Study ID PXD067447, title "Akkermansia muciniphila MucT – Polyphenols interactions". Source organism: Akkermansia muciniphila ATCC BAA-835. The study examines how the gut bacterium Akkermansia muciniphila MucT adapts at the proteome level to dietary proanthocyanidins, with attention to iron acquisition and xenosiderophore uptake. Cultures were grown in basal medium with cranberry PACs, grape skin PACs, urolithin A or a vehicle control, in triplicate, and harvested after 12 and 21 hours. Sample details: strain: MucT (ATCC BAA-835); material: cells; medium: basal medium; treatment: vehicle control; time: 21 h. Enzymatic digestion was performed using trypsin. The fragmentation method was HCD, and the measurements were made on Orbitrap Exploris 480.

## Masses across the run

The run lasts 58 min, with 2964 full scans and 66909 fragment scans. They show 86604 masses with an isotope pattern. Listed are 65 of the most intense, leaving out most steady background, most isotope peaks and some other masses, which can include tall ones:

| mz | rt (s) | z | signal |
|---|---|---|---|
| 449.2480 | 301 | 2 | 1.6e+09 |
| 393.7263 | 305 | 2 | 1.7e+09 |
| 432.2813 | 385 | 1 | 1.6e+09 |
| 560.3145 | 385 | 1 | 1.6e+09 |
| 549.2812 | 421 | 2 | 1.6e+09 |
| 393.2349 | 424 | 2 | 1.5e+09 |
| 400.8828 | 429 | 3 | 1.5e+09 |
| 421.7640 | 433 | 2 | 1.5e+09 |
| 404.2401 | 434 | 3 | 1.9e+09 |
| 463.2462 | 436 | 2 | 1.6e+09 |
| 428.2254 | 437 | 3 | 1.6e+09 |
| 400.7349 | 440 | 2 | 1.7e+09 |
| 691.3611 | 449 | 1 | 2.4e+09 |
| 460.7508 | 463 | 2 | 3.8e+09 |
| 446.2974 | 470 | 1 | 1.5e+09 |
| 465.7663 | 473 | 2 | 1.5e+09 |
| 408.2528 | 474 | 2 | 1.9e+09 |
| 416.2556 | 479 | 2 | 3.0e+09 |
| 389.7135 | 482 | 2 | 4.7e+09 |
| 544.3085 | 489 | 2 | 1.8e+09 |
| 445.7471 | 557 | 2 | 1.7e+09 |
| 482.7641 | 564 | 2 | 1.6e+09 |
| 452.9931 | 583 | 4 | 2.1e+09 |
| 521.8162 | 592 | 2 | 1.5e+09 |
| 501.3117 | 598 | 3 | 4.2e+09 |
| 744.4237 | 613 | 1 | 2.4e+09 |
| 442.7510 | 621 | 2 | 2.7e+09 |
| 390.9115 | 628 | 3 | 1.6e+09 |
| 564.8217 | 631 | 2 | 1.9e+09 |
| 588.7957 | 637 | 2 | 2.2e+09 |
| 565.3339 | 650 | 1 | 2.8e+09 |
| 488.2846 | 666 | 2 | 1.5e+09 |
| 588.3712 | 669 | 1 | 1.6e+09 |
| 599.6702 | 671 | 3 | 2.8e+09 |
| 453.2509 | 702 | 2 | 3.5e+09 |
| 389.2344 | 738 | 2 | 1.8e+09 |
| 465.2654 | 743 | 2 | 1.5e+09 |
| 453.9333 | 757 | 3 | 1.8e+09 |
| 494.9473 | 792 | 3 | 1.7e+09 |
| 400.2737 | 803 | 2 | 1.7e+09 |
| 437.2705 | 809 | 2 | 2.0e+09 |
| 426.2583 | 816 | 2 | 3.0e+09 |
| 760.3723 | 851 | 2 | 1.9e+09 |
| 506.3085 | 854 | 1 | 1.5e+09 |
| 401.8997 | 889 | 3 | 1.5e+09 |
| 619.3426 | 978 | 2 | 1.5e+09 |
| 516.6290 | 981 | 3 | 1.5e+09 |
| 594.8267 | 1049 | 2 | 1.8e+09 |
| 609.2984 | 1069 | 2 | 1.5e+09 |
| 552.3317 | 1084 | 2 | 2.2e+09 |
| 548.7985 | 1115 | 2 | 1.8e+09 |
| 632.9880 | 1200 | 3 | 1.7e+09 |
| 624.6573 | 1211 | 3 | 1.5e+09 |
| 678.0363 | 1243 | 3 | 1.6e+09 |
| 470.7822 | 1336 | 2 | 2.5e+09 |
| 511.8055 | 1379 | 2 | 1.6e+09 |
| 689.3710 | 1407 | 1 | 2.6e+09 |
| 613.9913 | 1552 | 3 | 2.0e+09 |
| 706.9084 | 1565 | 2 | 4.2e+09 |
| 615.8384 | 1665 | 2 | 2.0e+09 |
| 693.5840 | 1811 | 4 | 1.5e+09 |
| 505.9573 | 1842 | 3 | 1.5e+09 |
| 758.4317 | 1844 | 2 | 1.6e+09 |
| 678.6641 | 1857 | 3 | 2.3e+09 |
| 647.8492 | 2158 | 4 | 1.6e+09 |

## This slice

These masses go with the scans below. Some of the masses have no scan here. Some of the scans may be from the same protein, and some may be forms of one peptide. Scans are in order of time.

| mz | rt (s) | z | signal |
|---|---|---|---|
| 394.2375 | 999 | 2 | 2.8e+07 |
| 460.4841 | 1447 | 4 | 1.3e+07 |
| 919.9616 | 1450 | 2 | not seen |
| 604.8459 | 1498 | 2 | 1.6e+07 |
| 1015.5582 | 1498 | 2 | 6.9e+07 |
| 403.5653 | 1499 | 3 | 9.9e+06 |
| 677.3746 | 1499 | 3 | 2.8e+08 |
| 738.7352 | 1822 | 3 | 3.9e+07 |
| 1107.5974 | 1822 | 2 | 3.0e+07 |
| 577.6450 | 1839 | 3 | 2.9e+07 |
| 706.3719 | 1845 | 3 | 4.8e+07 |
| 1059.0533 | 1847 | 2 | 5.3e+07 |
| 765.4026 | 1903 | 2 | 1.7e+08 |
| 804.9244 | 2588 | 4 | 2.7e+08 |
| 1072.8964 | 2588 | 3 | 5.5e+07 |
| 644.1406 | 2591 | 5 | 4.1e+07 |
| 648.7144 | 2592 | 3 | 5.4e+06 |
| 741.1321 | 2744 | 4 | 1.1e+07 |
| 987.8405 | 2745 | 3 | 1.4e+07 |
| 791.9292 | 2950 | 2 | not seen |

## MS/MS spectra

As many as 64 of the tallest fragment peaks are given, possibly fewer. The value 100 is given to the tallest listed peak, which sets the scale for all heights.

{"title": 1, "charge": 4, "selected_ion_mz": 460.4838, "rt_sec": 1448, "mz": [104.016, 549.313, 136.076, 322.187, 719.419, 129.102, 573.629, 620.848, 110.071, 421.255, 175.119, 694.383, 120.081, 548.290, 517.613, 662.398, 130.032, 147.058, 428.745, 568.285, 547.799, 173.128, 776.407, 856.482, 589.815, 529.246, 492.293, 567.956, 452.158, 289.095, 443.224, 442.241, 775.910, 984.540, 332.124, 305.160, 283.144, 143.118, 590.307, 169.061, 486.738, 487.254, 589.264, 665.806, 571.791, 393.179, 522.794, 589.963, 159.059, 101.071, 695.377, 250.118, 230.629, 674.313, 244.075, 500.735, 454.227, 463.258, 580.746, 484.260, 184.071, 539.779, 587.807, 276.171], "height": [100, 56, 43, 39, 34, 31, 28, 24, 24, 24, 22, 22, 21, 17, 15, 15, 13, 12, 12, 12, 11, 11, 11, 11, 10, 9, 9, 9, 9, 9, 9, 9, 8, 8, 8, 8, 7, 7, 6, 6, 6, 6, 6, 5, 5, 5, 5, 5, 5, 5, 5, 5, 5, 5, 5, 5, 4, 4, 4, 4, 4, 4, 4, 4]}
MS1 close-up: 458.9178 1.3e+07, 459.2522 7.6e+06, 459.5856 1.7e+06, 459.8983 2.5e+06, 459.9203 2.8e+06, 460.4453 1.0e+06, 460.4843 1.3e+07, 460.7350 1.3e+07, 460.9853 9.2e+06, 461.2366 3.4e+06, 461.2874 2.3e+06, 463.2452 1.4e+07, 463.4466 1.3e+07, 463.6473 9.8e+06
Best match: C(+71.04)NYFKQQHGLGAVFR
Confidence in the match: 75%
Protein: Twitching motility protein (Amuc_0166, B2ULW6), if the peptide is right
Labelled peaks: {"y5": 549.313, "imm(Y)": 136.076, "y2": 322.187, "y7": 719.419, "y11^2": 620.848, "imm(H)": 110.071, "y3": 421.255, "y1": 175.119, "y12^2": 694.383, "imm(F)": 120.081, "y10-NH3^2": 548.290, "y13^3": 517.613, "y6": 662.398, "a1": 147.058, "y8^2": 428.745, "y13^2 iso1": 776.407, "y8": 856.482, "y4": 492.293, "b3": 452.158, "b2": 289.095, "y13^2": 775.910, "y9": 984.540, "y2-NH3": 305.160, "b9^2": 589.264, "b11-NH3^2": 665.806, "b9^3": 393.179, "imm(Q)": 101.071, "b11^2": 674.313, "y12^3": 463.258, "b9-NH3^2": 580.746, "y9-NH3^2": 484.260, "int(FK)": 276.171}

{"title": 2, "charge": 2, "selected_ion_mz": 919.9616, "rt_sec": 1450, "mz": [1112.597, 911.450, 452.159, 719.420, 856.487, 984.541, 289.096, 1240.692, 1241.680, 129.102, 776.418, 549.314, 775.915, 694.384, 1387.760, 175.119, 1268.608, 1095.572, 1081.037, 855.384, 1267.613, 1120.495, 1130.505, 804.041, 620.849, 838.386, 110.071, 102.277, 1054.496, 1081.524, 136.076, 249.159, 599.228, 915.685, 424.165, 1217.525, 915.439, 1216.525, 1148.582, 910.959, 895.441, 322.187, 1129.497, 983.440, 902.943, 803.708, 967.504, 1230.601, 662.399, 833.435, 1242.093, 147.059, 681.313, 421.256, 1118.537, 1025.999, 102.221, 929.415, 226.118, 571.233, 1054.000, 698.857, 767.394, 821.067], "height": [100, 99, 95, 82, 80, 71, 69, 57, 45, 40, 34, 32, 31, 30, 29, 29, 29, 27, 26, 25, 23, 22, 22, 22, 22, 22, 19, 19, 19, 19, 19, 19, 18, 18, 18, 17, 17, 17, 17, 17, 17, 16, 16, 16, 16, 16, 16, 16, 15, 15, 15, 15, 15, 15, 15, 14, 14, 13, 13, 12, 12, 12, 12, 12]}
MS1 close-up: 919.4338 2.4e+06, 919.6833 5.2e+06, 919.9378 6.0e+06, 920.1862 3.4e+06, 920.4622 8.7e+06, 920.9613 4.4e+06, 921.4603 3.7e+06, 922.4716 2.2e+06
Best match: C(+71.04)NYFKQQHGLGAVFR
Confidence in the match: 75%
Protein: Twitching motility protein (Amuc_0166, B2ULW6), if the peptide is right
Labelled peaks: {"y10": 1112.597, "parent-NH3^2": 911.450, "b3": 452.159, "y7": 719.420, "y8": 856.487, "y9": 984.541, "b2": 289.096, "y11": 1240.692, "y13^2 iso1": 776.418, "y5": 549.314, "y13^2": 775.915, "y12^2": 694.384, "y12": 1387.760, "y1": 175.119, "y10-NH3": 1095.572, "b6": 855.384, "b8": 1120.495, "y11^2": 620.849, "imm(H)": 110.071, "imm(Y)": 136.076, "b4": 599.228, "a3": 424.165, "parent-H2O^2": 910.959, "y2": 322.187, "b7": 983.440, "y9-NH3": 967.504, "y6": 662.399, "a1": 147.059, "y3": 421.256, "a4": 571.233}

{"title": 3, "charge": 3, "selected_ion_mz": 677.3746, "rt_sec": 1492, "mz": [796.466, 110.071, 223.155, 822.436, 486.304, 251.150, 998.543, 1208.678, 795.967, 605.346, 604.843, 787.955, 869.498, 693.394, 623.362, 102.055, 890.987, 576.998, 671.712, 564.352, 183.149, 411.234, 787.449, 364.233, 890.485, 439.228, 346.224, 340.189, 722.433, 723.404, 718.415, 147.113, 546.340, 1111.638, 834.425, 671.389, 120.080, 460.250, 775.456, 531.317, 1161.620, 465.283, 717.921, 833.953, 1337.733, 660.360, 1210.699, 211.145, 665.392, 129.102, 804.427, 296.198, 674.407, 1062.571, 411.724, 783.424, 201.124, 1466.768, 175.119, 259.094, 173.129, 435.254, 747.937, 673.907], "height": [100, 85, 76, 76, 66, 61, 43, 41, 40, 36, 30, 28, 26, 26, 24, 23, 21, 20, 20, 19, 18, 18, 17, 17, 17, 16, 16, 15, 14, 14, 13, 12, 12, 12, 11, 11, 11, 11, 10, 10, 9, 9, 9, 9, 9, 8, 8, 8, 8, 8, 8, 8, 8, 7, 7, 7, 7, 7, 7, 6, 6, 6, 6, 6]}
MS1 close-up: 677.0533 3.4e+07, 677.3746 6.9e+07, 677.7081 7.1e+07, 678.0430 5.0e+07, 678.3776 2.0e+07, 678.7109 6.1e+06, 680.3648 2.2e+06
Best match: HIITVEEPIEFVHPNKK
Confidence in the match: 99%
Protein: Twitching motility protein (Amuc_0166, B2ULW6)
Labelled peaks: {"imm(H)": 110.071, "a2": 223.155, "b7": 822.436, "y4": 486.304, "b2": 251.150, "y8": 998.543, "y10": 1208.678, "y10^2 iso1": 605.346, "y10^2": 604.843, "y7": 869.498, "b6": 693.394, "y5": 623.362, "imm(E)": 102.055, "y15^2 iso1": 890.987, "b5": 564.352, "int(PI-CO)": 183.149, "b3": 364.233, "y15^2": 890.485, "b3-H2O": 346.224, "int(EPI)": 340.189, "y6": 722.433, "y1": 147.113, "b5-H2O": 546.340, "y9": 1111.638, "imm(F)": 120.080, "b8^2": 460.250, "b10": 1161.620, "b4": 465.283, "y14^2": 833.953, "y11": 1337.733, "y11-H2O^2": 660.360, "int(PI)": 211.145, "y1-H2O": 129.102, "b7-H2O": 804.427, "b7^2": 411.724, "y13^2": 783.424, "int(TV)": 201.124, "y12": 1466.768, "int(EE)": 259.094, "int(TV-CO)": 173.129, "y7^2": 435.254}

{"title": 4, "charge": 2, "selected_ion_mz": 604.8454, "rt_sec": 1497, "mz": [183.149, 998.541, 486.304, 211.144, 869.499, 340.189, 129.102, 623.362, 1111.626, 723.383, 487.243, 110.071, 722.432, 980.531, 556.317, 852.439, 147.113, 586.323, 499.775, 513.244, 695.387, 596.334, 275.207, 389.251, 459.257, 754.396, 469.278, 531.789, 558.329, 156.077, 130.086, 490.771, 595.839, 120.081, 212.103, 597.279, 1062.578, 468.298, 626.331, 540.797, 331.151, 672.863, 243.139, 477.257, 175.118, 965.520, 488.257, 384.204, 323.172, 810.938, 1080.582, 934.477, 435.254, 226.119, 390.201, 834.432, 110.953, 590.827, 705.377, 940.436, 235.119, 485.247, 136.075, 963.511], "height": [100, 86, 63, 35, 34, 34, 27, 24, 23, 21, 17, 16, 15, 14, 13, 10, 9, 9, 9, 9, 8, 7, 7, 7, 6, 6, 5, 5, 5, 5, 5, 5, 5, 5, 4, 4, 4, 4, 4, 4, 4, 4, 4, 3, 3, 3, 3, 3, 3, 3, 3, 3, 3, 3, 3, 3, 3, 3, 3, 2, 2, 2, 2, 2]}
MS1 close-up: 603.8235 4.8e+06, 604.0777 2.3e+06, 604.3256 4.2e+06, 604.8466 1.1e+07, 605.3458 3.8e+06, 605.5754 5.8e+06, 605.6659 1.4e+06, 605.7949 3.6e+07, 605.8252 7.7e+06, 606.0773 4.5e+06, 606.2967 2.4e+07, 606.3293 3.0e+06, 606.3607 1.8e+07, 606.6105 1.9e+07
Relative to scan 3, this peptide measures about 821.43 Da lighter. The two peak together, so the shorter may have broken off the longer in the ion source. Shared peaks include that scan's y1, y4, y5, y6, y7, y7^2, y8 and y9. Moved by the same mass: that scan's b10 to 340.189 (b3 here).
Best match: PIEFVHPNKK
Confidence in the match: 99%
Protein: Twitching motility protein (Amuc_0166, B2ULW6)
Labelled peaks: {"a2": 183.149, "y8": 998.541, "y4": 486.304, "b2": 211.144, "y7": 869.499, "b3": 340.189, "y1-H2O": 129.102, "y5": 623.362, "y9": 1111.626, "b6": 723.383, "imm(H)": 110.071, "y6": 722.432, "y8-H2O": 980.531, "y9^2": 556.317, "y1": 147.113, "b5": 586.323, "y8^2": 499.775, "int(EFVH)": 513.244, "a6": 695.387, "parent-NH3^2": 596.334, "y2": 275.207, "y3": 389.251, "y4-NH3": 469.278, "b9^2": 531.789, "a5": 558.329, "y1-NH3": 130.086, "y8-H2O^2": 490.771, "parent-H2O^2": 595.839, "imm(F)": 120.081, "int(PN)": 212.103, "b9": 1062.578, "int(HPNK)": 477.257, "int(FVH)": 384.204, "b8": 934.477, "y7^2": 435.254, "int(IEF)": 390.201, "b6-H2O": 705.377, "int(HP)": 235.119}

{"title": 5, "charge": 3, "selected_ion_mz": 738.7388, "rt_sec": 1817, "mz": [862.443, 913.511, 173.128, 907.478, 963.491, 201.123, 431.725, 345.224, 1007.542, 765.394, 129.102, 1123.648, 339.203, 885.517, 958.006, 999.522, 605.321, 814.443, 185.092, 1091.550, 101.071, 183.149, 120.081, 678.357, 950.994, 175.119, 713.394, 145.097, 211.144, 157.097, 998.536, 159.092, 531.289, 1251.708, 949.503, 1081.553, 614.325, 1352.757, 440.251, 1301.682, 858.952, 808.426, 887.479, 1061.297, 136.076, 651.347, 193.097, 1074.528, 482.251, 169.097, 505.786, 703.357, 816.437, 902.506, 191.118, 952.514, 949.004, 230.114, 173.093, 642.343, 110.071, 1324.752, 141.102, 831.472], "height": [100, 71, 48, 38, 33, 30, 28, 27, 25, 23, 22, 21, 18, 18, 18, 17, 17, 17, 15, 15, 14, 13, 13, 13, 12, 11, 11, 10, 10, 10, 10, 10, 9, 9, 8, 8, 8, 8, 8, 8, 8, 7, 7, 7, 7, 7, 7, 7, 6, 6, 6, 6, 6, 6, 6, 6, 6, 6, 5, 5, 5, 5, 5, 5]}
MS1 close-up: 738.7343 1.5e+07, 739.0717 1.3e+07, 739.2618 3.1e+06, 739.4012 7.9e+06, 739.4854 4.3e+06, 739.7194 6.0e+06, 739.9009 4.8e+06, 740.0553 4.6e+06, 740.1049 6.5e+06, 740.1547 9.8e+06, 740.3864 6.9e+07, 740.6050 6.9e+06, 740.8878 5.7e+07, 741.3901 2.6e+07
Best match: SIVTQREVPLQTPSFADGLR
Confidence in the match: 99%
Protein: Twitching motility protein (Amuc_0166, B2ULW6)
Labelled peaks: {"y8": 862.443, "b8": 913.511, "a2": 173.128, "y16^2": 907.478, "y9": 963.491, "b2": 201.123, "y8^2": 431.725, "y3": 345.224, "y18^2": 1007.542, "y7": 765.394, "b10": 1123.648, "int(PLQ)": 339.203, "a8": 885.517, "y17^2": 958.006, "b7": 814.443, "int(PS)": 185.092, "y10": 1091.550, "imm(Q)": 101.071, "int(PL-CO)": 183.149, "imm(F)": 120.081, "y6": 678.357, "y1": 175.119, "int(PL)": 211.144, "int(PS-CO)": 157.097, "y18-H2O^2": 998.536, "y5": 531.289, "b11": 1251.708, "y17-H2O^2 iso1": 949.503, "b12": 1352.757, "int(PLQT)": 440.251, "y12": 1301.682, "y12^2": 651.347, "y10-NH3": 1074.528, "y9^2": 482.251, "b9^2": 505.786, "y17-H2O^2": 949.004, "int(TQ)": 230.114, "y12-H2O^2": 642.343, "a12": 1324.752}

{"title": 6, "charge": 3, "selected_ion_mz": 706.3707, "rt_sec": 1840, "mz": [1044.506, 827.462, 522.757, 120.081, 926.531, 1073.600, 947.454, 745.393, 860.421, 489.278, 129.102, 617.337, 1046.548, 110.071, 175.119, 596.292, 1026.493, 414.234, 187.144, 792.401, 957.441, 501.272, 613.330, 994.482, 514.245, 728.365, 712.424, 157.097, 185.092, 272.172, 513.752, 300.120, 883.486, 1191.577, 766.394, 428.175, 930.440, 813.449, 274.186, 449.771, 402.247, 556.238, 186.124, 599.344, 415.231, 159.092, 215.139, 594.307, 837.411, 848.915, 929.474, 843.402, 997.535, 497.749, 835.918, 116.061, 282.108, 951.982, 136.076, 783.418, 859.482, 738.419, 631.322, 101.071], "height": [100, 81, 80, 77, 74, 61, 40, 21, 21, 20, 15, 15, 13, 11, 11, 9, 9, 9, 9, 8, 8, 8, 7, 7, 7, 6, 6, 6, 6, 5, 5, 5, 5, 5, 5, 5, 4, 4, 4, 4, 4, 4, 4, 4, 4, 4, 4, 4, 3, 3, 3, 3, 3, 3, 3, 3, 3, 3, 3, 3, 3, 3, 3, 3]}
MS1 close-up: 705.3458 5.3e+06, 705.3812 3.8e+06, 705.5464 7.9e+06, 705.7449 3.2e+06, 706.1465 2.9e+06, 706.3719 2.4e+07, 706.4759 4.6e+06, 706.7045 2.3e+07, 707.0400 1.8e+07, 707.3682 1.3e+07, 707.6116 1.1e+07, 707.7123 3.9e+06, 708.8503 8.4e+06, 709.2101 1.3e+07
Best match: TIDRIIDVFPSDQQSQVR
Confidence in the match: 99%
Protein: Twitching motility protein (Amuc_0166, B2ULW6)
Labelled peaks: {"y9": 1044.506, "b7": 827.462, "y9^2": 522.757, "imm(F)": 120.081, "b8": 926.531, "b9": 1073.600, "y8": 947.454, "y6": 745.393, "y7": 860.421, "y4": 489.278, "y5": 617.337, "y1": 175.119, "y10^2": 596.292, "y9-H2O": 1026.493, "b7^2": 414.234, "a2": 187.144, "y9-NH3^2": 514.245, "y6-NH3": 728.365, "int(PS-CO)": 157.097, "int(PS)": 185.092, "y9-H2O^2": 513.752, "int(PSD)": 300.120, "y10": 1191.577, "int(PSDQ)": 428.175, "y2": 274.186, "y3": 402.247, "int(PSDQQ)": 556.238, "b2": 215.139, "y7-NH3": 843.402, "int(PSD-H2O)": 282.108, "y16^2": 951.982, "imm(Q)": 101.071}

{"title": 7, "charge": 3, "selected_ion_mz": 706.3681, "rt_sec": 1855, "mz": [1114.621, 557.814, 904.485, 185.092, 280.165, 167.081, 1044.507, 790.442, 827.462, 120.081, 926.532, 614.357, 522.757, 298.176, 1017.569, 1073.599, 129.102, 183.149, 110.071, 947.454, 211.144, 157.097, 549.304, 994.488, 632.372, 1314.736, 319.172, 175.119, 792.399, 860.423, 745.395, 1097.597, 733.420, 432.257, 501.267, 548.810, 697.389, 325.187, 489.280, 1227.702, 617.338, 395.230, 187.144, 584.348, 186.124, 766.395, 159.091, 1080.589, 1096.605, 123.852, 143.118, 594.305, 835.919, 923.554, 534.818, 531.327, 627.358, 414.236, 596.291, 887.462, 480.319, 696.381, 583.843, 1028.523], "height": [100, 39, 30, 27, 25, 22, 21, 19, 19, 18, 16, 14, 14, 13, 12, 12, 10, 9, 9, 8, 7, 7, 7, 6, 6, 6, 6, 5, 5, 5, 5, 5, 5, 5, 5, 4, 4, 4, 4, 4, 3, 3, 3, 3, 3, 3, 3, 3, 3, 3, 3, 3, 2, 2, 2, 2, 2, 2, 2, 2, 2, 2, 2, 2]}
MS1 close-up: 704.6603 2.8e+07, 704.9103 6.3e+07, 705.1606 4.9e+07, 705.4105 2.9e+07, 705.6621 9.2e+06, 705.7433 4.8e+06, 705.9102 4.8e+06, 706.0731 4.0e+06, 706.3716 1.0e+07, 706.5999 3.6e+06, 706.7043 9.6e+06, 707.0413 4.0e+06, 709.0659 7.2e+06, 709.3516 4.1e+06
Same precursor as scan 6 and at about the same time. The peaks in common include scan 6's y4, y5, y6, y7, y8, y9, y9^2 and y10^2.
Best match: TIDRIIDVFPSDQQSQVR
Confidence in the match: 90%
Protein: Twitching motility protein (Amuc_0166, B2ULW6)
Labelled peaks: {"y9": 1044.507, "b7": 827.462, "imm(F)": 120.081, "b8": 926.532, "y9^2": 522.757, "b9": 1073.599, "y8": 947.454, "y1": 175.119, "y7": 860.423, "y6": 745.395, "y4": 489.280, "y5": 617.338, "a2": 187.144, "b7^2": 414.236, "y10^2": 596.291}

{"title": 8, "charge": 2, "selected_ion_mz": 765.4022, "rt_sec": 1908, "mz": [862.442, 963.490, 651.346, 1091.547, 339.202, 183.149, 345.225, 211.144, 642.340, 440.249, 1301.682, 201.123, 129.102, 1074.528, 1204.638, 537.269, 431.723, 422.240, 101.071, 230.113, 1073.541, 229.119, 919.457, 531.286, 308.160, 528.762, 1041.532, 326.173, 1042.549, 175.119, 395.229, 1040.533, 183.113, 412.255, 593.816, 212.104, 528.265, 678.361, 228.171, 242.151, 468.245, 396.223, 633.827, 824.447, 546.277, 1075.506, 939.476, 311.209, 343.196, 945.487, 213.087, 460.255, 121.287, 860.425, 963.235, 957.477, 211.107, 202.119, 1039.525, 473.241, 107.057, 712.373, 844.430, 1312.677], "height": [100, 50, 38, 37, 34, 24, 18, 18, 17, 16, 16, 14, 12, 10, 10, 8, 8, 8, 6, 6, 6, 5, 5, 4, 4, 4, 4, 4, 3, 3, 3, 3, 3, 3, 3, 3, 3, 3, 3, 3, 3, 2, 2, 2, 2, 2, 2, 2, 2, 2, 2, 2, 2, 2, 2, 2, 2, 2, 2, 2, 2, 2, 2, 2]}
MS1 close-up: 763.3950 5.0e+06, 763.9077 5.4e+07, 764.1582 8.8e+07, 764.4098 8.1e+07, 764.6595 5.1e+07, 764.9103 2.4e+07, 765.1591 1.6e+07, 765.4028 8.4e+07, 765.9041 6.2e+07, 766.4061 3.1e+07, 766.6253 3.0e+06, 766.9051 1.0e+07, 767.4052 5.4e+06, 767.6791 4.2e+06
Compared with scan 5, the neutral mass is about 684.40 Da lighter. Shared peaks include that scan's y5, y6, y8, y8^2, y9, y10, y12 and y12^2.
Best match: EVPLQTPSFADGLR
Confidence in the match: 99%
Protein: Twitching motility protein (Amuc_0166, B2ULW6)
Labelled peaks: {"y8": 862.442, "y9": 963.490, "y12^2": 651.346, "y10": 1091.547, "int(PLQ)": 339.202, "int(PL-CO)": 183.149, "y3": 345.225, "int(PL)": 211.144, "y12-H2O^2": 642.340, "int(PLQT)": 440.249, "y12": 1301.682, "a2": 201.123, "y10-NH3": 1074.528, "y11": 1204.638, "y10-H2O^2": 537.269, "y8^2": 431.723, "imm(Q)": 101.071, "int(QT)": 230.113, "y10-H2O": 1073.541, "b2": 229.119, "y5": 531.286, "b3-H2O": 308.160, "b3": 326.173, "y1": 175.119, "y11-H2O^2": 593.816, "int(QT-H2O)": 212.104, "y6": 678.361, "int(LQ)": 242.151, "y10^2": 546.277, "int(LQT)": 343.196, "y9-H2O": 945.487, "y4": 460.255, "b2-H2O": 211.107, "int(QT-CO)": 202.119, "y9-H2O^2": 473.241, "y8-H2O": 844.430}

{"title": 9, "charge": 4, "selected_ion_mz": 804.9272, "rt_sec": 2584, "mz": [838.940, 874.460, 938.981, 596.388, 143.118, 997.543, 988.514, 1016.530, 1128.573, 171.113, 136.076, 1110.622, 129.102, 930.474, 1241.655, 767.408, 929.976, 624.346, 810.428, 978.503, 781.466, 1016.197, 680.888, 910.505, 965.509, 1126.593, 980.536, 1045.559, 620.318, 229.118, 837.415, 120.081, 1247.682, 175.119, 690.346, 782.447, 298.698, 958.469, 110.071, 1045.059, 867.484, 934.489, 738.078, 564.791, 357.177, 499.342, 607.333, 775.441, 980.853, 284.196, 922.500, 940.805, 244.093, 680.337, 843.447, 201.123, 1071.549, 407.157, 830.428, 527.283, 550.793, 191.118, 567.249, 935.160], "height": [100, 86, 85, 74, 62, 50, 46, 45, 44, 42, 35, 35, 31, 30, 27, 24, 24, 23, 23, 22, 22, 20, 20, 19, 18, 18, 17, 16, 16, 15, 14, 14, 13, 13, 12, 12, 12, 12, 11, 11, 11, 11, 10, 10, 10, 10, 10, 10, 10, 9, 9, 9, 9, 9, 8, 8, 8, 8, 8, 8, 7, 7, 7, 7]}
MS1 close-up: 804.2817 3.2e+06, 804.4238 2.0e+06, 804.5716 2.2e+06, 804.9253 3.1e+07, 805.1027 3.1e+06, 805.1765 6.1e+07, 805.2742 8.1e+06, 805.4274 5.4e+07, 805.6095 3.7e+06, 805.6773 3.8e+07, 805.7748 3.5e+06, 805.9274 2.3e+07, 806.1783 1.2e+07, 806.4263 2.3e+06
Best match: AVIDQYFKYLVEAGGSDLHLSEGQPPKVR
Confidence in the match: 99%
Protein: Twitching motility protein (Amuc_0166, B2ULW6)
Labelled peaks: {"y16^2": 838.940, "y17^2": 874.460, "y18^2": 938.981, "y5": 596.388, "a2": 143.118, "y9": 997.543, "y19^2": 988.514, "y27^3 iso1": 1016.530, "b9": 1128.573, "b2": 171.113, "imm(Y)": 136.076, "y10": 1110.622, "y18-NH3^2": 930.474, "b10": 1241.655, "y18-H2O^2": 929.976, "y11^2": 624.346, "y15^2": 810.428, "y26^3": 978.503, "y7": 781.466, "y27^3": 1016.197, "y12^2": 680.888, "y8": 910.505, "b8": 965.509, "y21^2": 1126.593, "y20^2 iso1": 1045.559, "int(ID)": 229.118, "b7": 837.415, "imm(F)": 120.081, "y11": 1247.682, "y1": 175.119, "b6": 690.346, "y5^2": 298.698, "imm(H)": 110.071, "y20^2": 1045.059, "b9^2": 564.791, "int(IDQ)": 357.177, "b3": 284.196, "int(DQ)": 244.093, "int(LS)": 201.123, "int(DQY)": 407.157, "y16-NH3^2": 830.428, "b5": 527.283}

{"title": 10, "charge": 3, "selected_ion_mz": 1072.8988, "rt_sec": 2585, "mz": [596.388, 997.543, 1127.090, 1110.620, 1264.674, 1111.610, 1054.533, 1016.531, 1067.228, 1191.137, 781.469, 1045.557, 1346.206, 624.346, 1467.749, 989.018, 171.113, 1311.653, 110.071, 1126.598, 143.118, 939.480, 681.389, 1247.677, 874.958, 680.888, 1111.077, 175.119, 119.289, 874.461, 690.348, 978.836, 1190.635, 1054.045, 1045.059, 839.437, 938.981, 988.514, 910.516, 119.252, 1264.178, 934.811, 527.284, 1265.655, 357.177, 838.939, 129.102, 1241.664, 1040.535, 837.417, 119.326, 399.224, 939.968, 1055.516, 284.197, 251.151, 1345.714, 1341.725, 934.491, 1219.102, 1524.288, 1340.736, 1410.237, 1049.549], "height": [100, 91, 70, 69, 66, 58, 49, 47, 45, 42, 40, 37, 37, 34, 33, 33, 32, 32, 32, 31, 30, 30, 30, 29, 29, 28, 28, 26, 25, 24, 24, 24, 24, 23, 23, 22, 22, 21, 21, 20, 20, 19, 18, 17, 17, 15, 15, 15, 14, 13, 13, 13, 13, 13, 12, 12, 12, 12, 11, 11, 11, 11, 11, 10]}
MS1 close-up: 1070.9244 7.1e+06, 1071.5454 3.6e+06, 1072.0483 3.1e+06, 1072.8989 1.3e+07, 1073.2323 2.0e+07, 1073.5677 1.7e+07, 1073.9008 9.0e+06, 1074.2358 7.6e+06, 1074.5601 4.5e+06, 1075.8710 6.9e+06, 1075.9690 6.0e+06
Same neutral mass as scan 9, in a different charge state and at about the same time. The peaks in common include scan 9's y11^2, y12^2, y16^2, y17^2, y18^2, y19^2, y20^2 and y21^2.
Best match: AVIDQYFKYLVEAGGSDLHLSEGQPPKVR
Confidence in the match: 99%
Protein: Twitching motility protein (Amuc_0166, B2ULW6)
Labelled peaks: {"y5": 596.388, "y9": 997.543, "y21^2 iso1": 1127.090, "y10": 1110.620, "parent-NH3^3": 1067.228, "y22^2 iso1": 1191.137, "y7": 781.469, "y20^2 iso1": 1045.557, "y11^2": 624.346, "y19^2 iso1": 989.018, "b2": 171.113, "imm(H)": 110.071, "y21^2": 1126.598, "a2": 143.118, "y18^2 iso1": 939.480, "y12^2 iso1": 681.389, "y11": 1247.677, "y17^2 iso1": 874.958, "y12^2": 680.888, "y1": 175.119, "y17^2": 874.461, "b6": 690.348, "y22^2": 1190.635, "y20^2": 1045.059, "y16^2 iso1": 839.437, "y18^2": 938.981, "y19^2": 988.514, "y8": 910.516, "y23^2": 1264.178, "b5": 527.284, "int(IDQ)": 357.177, "y16^2": 838.939, "b10": 1241.664, "b7": 837.417, "b4": 399.224, "b3": 284.197, "int(LH)": 251.151, "y24^2": 1345.714, "b11": 1340.736}

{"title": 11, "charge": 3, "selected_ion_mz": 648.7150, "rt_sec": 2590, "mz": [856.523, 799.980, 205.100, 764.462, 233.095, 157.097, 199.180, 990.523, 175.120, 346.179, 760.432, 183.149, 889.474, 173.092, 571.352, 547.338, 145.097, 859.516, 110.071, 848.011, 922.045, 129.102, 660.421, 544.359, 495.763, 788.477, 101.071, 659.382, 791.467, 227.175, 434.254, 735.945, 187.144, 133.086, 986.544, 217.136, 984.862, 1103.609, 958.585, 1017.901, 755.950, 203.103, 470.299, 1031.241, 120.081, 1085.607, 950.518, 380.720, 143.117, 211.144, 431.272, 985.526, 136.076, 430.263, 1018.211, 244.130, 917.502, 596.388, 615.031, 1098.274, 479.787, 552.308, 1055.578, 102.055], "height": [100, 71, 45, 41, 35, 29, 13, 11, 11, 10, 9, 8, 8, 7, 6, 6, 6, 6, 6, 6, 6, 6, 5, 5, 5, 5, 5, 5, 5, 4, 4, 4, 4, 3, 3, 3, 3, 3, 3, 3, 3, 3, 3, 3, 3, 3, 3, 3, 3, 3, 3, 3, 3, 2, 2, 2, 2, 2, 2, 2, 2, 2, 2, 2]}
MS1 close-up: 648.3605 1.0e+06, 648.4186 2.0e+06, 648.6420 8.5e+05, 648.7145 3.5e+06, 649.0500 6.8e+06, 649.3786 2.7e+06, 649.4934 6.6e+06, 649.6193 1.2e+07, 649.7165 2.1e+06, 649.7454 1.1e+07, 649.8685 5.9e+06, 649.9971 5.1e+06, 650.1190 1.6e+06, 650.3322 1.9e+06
Best match: TMLAGSLRGVVAQLLMKR
Confidence in the match: 50%
Runners-up: TMLAGSIRGVVAQLLMKR, probability 50%
I/L variants: identical fragment masses.
Protein: Twitching motility protein (Amuc_0166, B2ULW6)
Labelled peaks for the first candidate: {"y16^2": 856.523, "y15^2": 799.980, "a2": 205.100, "y14^2": 764.462, "b2": 233.095, "int(GV)": 157.097, "int(LL-CO)": 199.180, "y1": 175.120, "b3": 346.179, "y16^3": 571.352, "y4": 547.338, "y7": 859.516, "y16-NH3^2": 848.011, "y17^2": 922.045, "int(GV-CO)": 129.102, "y5": 660.421, "y6": 788.477, "imm(Q)": 101.071, "y15-NH3^2": 791.467, "int(LL)": 227.175, "y3": 434.254, "y13^2": 735.945, "b10": 986.544, "y8": 958.585, "b15^2": 755.950, "b11": 1085.607, "y7^2": 430.263, "y17^3": 615.031}

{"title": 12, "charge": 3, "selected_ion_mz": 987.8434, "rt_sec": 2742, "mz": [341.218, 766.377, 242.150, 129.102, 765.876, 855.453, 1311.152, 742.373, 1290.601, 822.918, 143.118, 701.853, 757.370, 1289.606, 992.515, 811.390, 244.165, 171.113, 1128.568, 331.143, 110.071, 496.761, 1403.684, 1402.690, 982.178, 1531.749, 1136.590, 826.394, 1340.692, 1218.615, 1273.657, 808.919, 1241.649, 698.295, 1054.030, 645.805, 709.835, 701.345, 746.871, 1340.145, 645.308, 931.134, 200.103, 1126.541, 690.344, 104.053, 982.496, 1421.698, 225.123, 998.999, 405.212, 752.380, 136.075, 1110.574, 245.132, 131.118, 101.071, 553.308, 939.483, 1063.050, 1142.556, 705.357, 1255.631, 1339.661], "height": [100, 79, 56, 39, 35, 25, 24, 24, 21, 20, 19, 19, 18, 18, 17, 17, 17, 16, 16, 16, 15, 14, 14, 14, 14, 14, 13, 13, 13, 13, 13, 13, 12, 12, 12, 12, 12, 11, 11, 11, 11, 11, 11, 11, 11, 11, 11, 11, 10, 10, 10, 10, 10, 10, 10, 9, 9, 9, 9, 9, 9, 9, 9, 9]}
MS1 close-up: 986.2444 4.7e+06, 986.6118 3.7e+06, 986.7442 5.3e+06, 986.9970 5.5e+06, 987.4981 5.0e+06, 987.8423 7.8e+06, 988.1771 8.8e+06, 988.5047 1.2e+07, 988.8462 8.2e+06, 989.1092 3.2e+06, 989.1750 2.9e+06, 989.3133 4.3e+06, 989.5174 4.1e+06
Against scan 10, this peptide measures about 255.17 Da lighter. The peaks in common include that scan's b2, b6 and b10. Shifted by that mass, divided by the ion's charge: that scan's y5 to 341.218 (y3 here), y9 to 742.373 (y7 here), y10 to 855.453 (y8 here), y11 to 992.515 (y9 here), y11^2 to 496.761 (y9^2 here).
Best match: AVIDQYFKYLVEAGGSDLHLSEGQPPK
Confidence in the match: 99%
Protein: Twitching motility protein (Amuc_0166, B2ULW6)
Labelled peaks: {"y3": 341.218, "y1-H2O": 129.102, "y8": 855.453, "b24^2": 1311.152, "y7": 742.373, "a2": 143.118, "y9": 992.515, "y16^2": 811.390, "y2": 244.165, "b2": 171.113, "b9": 1128.568, "imm(H)": 110.071, "y9^2": 496.761, "y14-H2O": 1403.684, "y21^2": 1136.590, "b22^2": 1218.615, "b10": 1241.649, "b19^2": 1054.030, "y15^2": 746.871, "y25^3": 931.134, "b6": 690.344, "y14": 1421.698, "y19^2": 998.999, "imm(Y)": 136.075, "b20^2": 1110.574, "imm(Q)": 101.071, "y10^2": 553.308, "y20^2": 1063.050, "y24^2": 1339.661}

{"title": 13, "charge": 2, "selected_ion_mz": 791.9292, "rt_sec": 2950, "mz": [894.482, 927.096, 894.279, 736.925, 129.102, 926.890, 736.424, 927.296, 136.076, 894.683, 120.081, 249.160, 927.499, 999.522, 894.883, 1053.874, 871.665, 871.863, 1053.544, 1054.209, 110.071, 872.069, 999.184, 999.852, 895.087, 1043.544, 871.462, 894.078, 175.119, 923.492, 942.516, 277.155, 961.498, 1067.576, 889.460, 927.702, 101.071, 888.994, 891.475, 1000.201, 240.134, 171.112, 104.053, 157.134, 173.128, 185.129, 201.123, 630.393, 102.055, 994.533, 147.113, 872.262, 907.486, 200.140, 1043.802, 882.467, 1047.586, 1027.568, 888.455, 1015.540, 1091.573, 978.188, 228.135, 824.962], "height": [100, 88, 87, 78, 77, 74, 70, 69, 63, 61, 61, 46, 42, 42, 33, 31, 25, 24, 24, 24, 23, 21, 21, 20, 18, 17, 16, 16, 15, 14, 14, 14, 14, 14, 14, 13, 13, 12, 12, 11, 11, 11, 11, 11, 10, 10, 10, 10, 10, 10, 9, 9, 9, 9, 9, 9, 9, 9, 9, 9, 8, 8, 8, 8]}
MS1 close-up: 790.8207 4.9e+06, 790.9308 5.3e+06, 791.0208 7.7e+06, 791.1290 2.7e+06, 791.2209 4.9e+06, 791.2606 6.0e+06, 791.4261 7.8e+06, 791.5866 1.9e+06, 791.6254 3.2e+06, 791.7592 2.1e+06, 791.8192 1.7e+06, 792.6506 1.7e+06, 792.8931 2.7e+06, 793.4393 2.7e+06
Best match: not identified

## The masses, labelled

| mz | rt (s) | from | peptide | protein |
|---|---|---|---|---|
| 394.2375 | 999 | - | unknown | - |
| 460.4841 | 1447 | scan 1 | C(+71.04)NYFKQQHGLGAVFR (uncertain) | Twitching motility protein (B2ULW6), if the peptide is right |
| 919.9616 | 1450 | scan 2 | C(+71.04)NYFKQQHGLGAVFR (uncertain) | Twitching motility protein (B2ULW6), if the peptide is right |
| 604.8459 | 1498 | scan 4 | PIEFVHPNKK | Twitching motility protein (B2ULW6) |
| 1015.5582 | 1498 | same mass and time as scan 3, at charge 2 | HIITVEEPIEFVHPNKK | Twitching motility protein (B2ULW6) |
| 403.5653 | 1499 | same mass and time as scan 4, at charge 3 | PIEFVHPNKK | Twitching motility protein (B2ULW6) |
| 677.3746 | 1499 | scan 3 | HIITVEEPIEFVHPNKK | Twitching motility protein (B2ULW6) |
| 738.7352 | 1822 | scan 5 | SIVTQREVPLQTPSFADGLR | Twitching motility protein (B2ULW6) |
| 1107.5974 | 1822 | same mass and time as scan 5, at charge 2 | SIVTQREVPLQTPSFADGLR | Twitching motility protein (B2ULW6) |
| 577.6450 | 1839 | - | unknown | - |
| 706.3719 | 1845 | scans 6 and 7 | TIDRIIDVFPSDQQSQVR | Twitching motility protein (B2ULW6) |
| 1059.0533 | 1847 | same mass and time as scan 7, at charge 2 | TIDRIIDVFPSDQQSQVR | Twitching motility protein (B2ULW6) |
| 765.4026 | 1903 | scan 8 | EVPLQTPSFADGLR | Twitching motility protein (B2ULW6) |
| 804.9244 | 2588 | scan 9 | AVIDQYFKYLVEAGGSDLHLSEGQPPKVR | Twitching motility protein (B2ULW6) |
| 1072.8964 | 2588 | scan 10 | AVIDQYFKYLVEAGGSDLHLSEGQPPKVR | Twitching motility protein (B2ULW6) |
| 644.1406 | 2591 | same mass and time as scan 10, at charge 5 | AVIDQYFKYLVEAGGSDLHLSEGQPPKVR | Twitching motility protein (B2ULW6) |
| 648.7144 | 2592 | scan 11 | TMLAGSLRGVVAQLLMKR (I or L uncertain) | Twitching motility protein (B2ULW6) |
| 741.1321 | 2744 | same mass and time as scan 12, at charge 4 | AVIDQYFKYLVEAGGSDLHLSEGQPPK | Twitching motility protein (B2ULW6) |
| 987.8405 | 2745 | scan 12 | AVIDQYFKYLVEAGGSDLHLSEGQPPK | Twitching motility protein (B2ULW6) |
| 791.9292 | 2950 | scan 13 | unknown | - |

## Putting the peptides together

- Scans 3, 4, 5, 6, 7, 8, 9, 10, 11 and 12: 8 peptides of Twitching motility protein (Amuc_0166, B2ULW6). These scans cover residues 2-30, 155-191 and 237-272 of its 364 residues. Scans 1 and 2 may belong here too.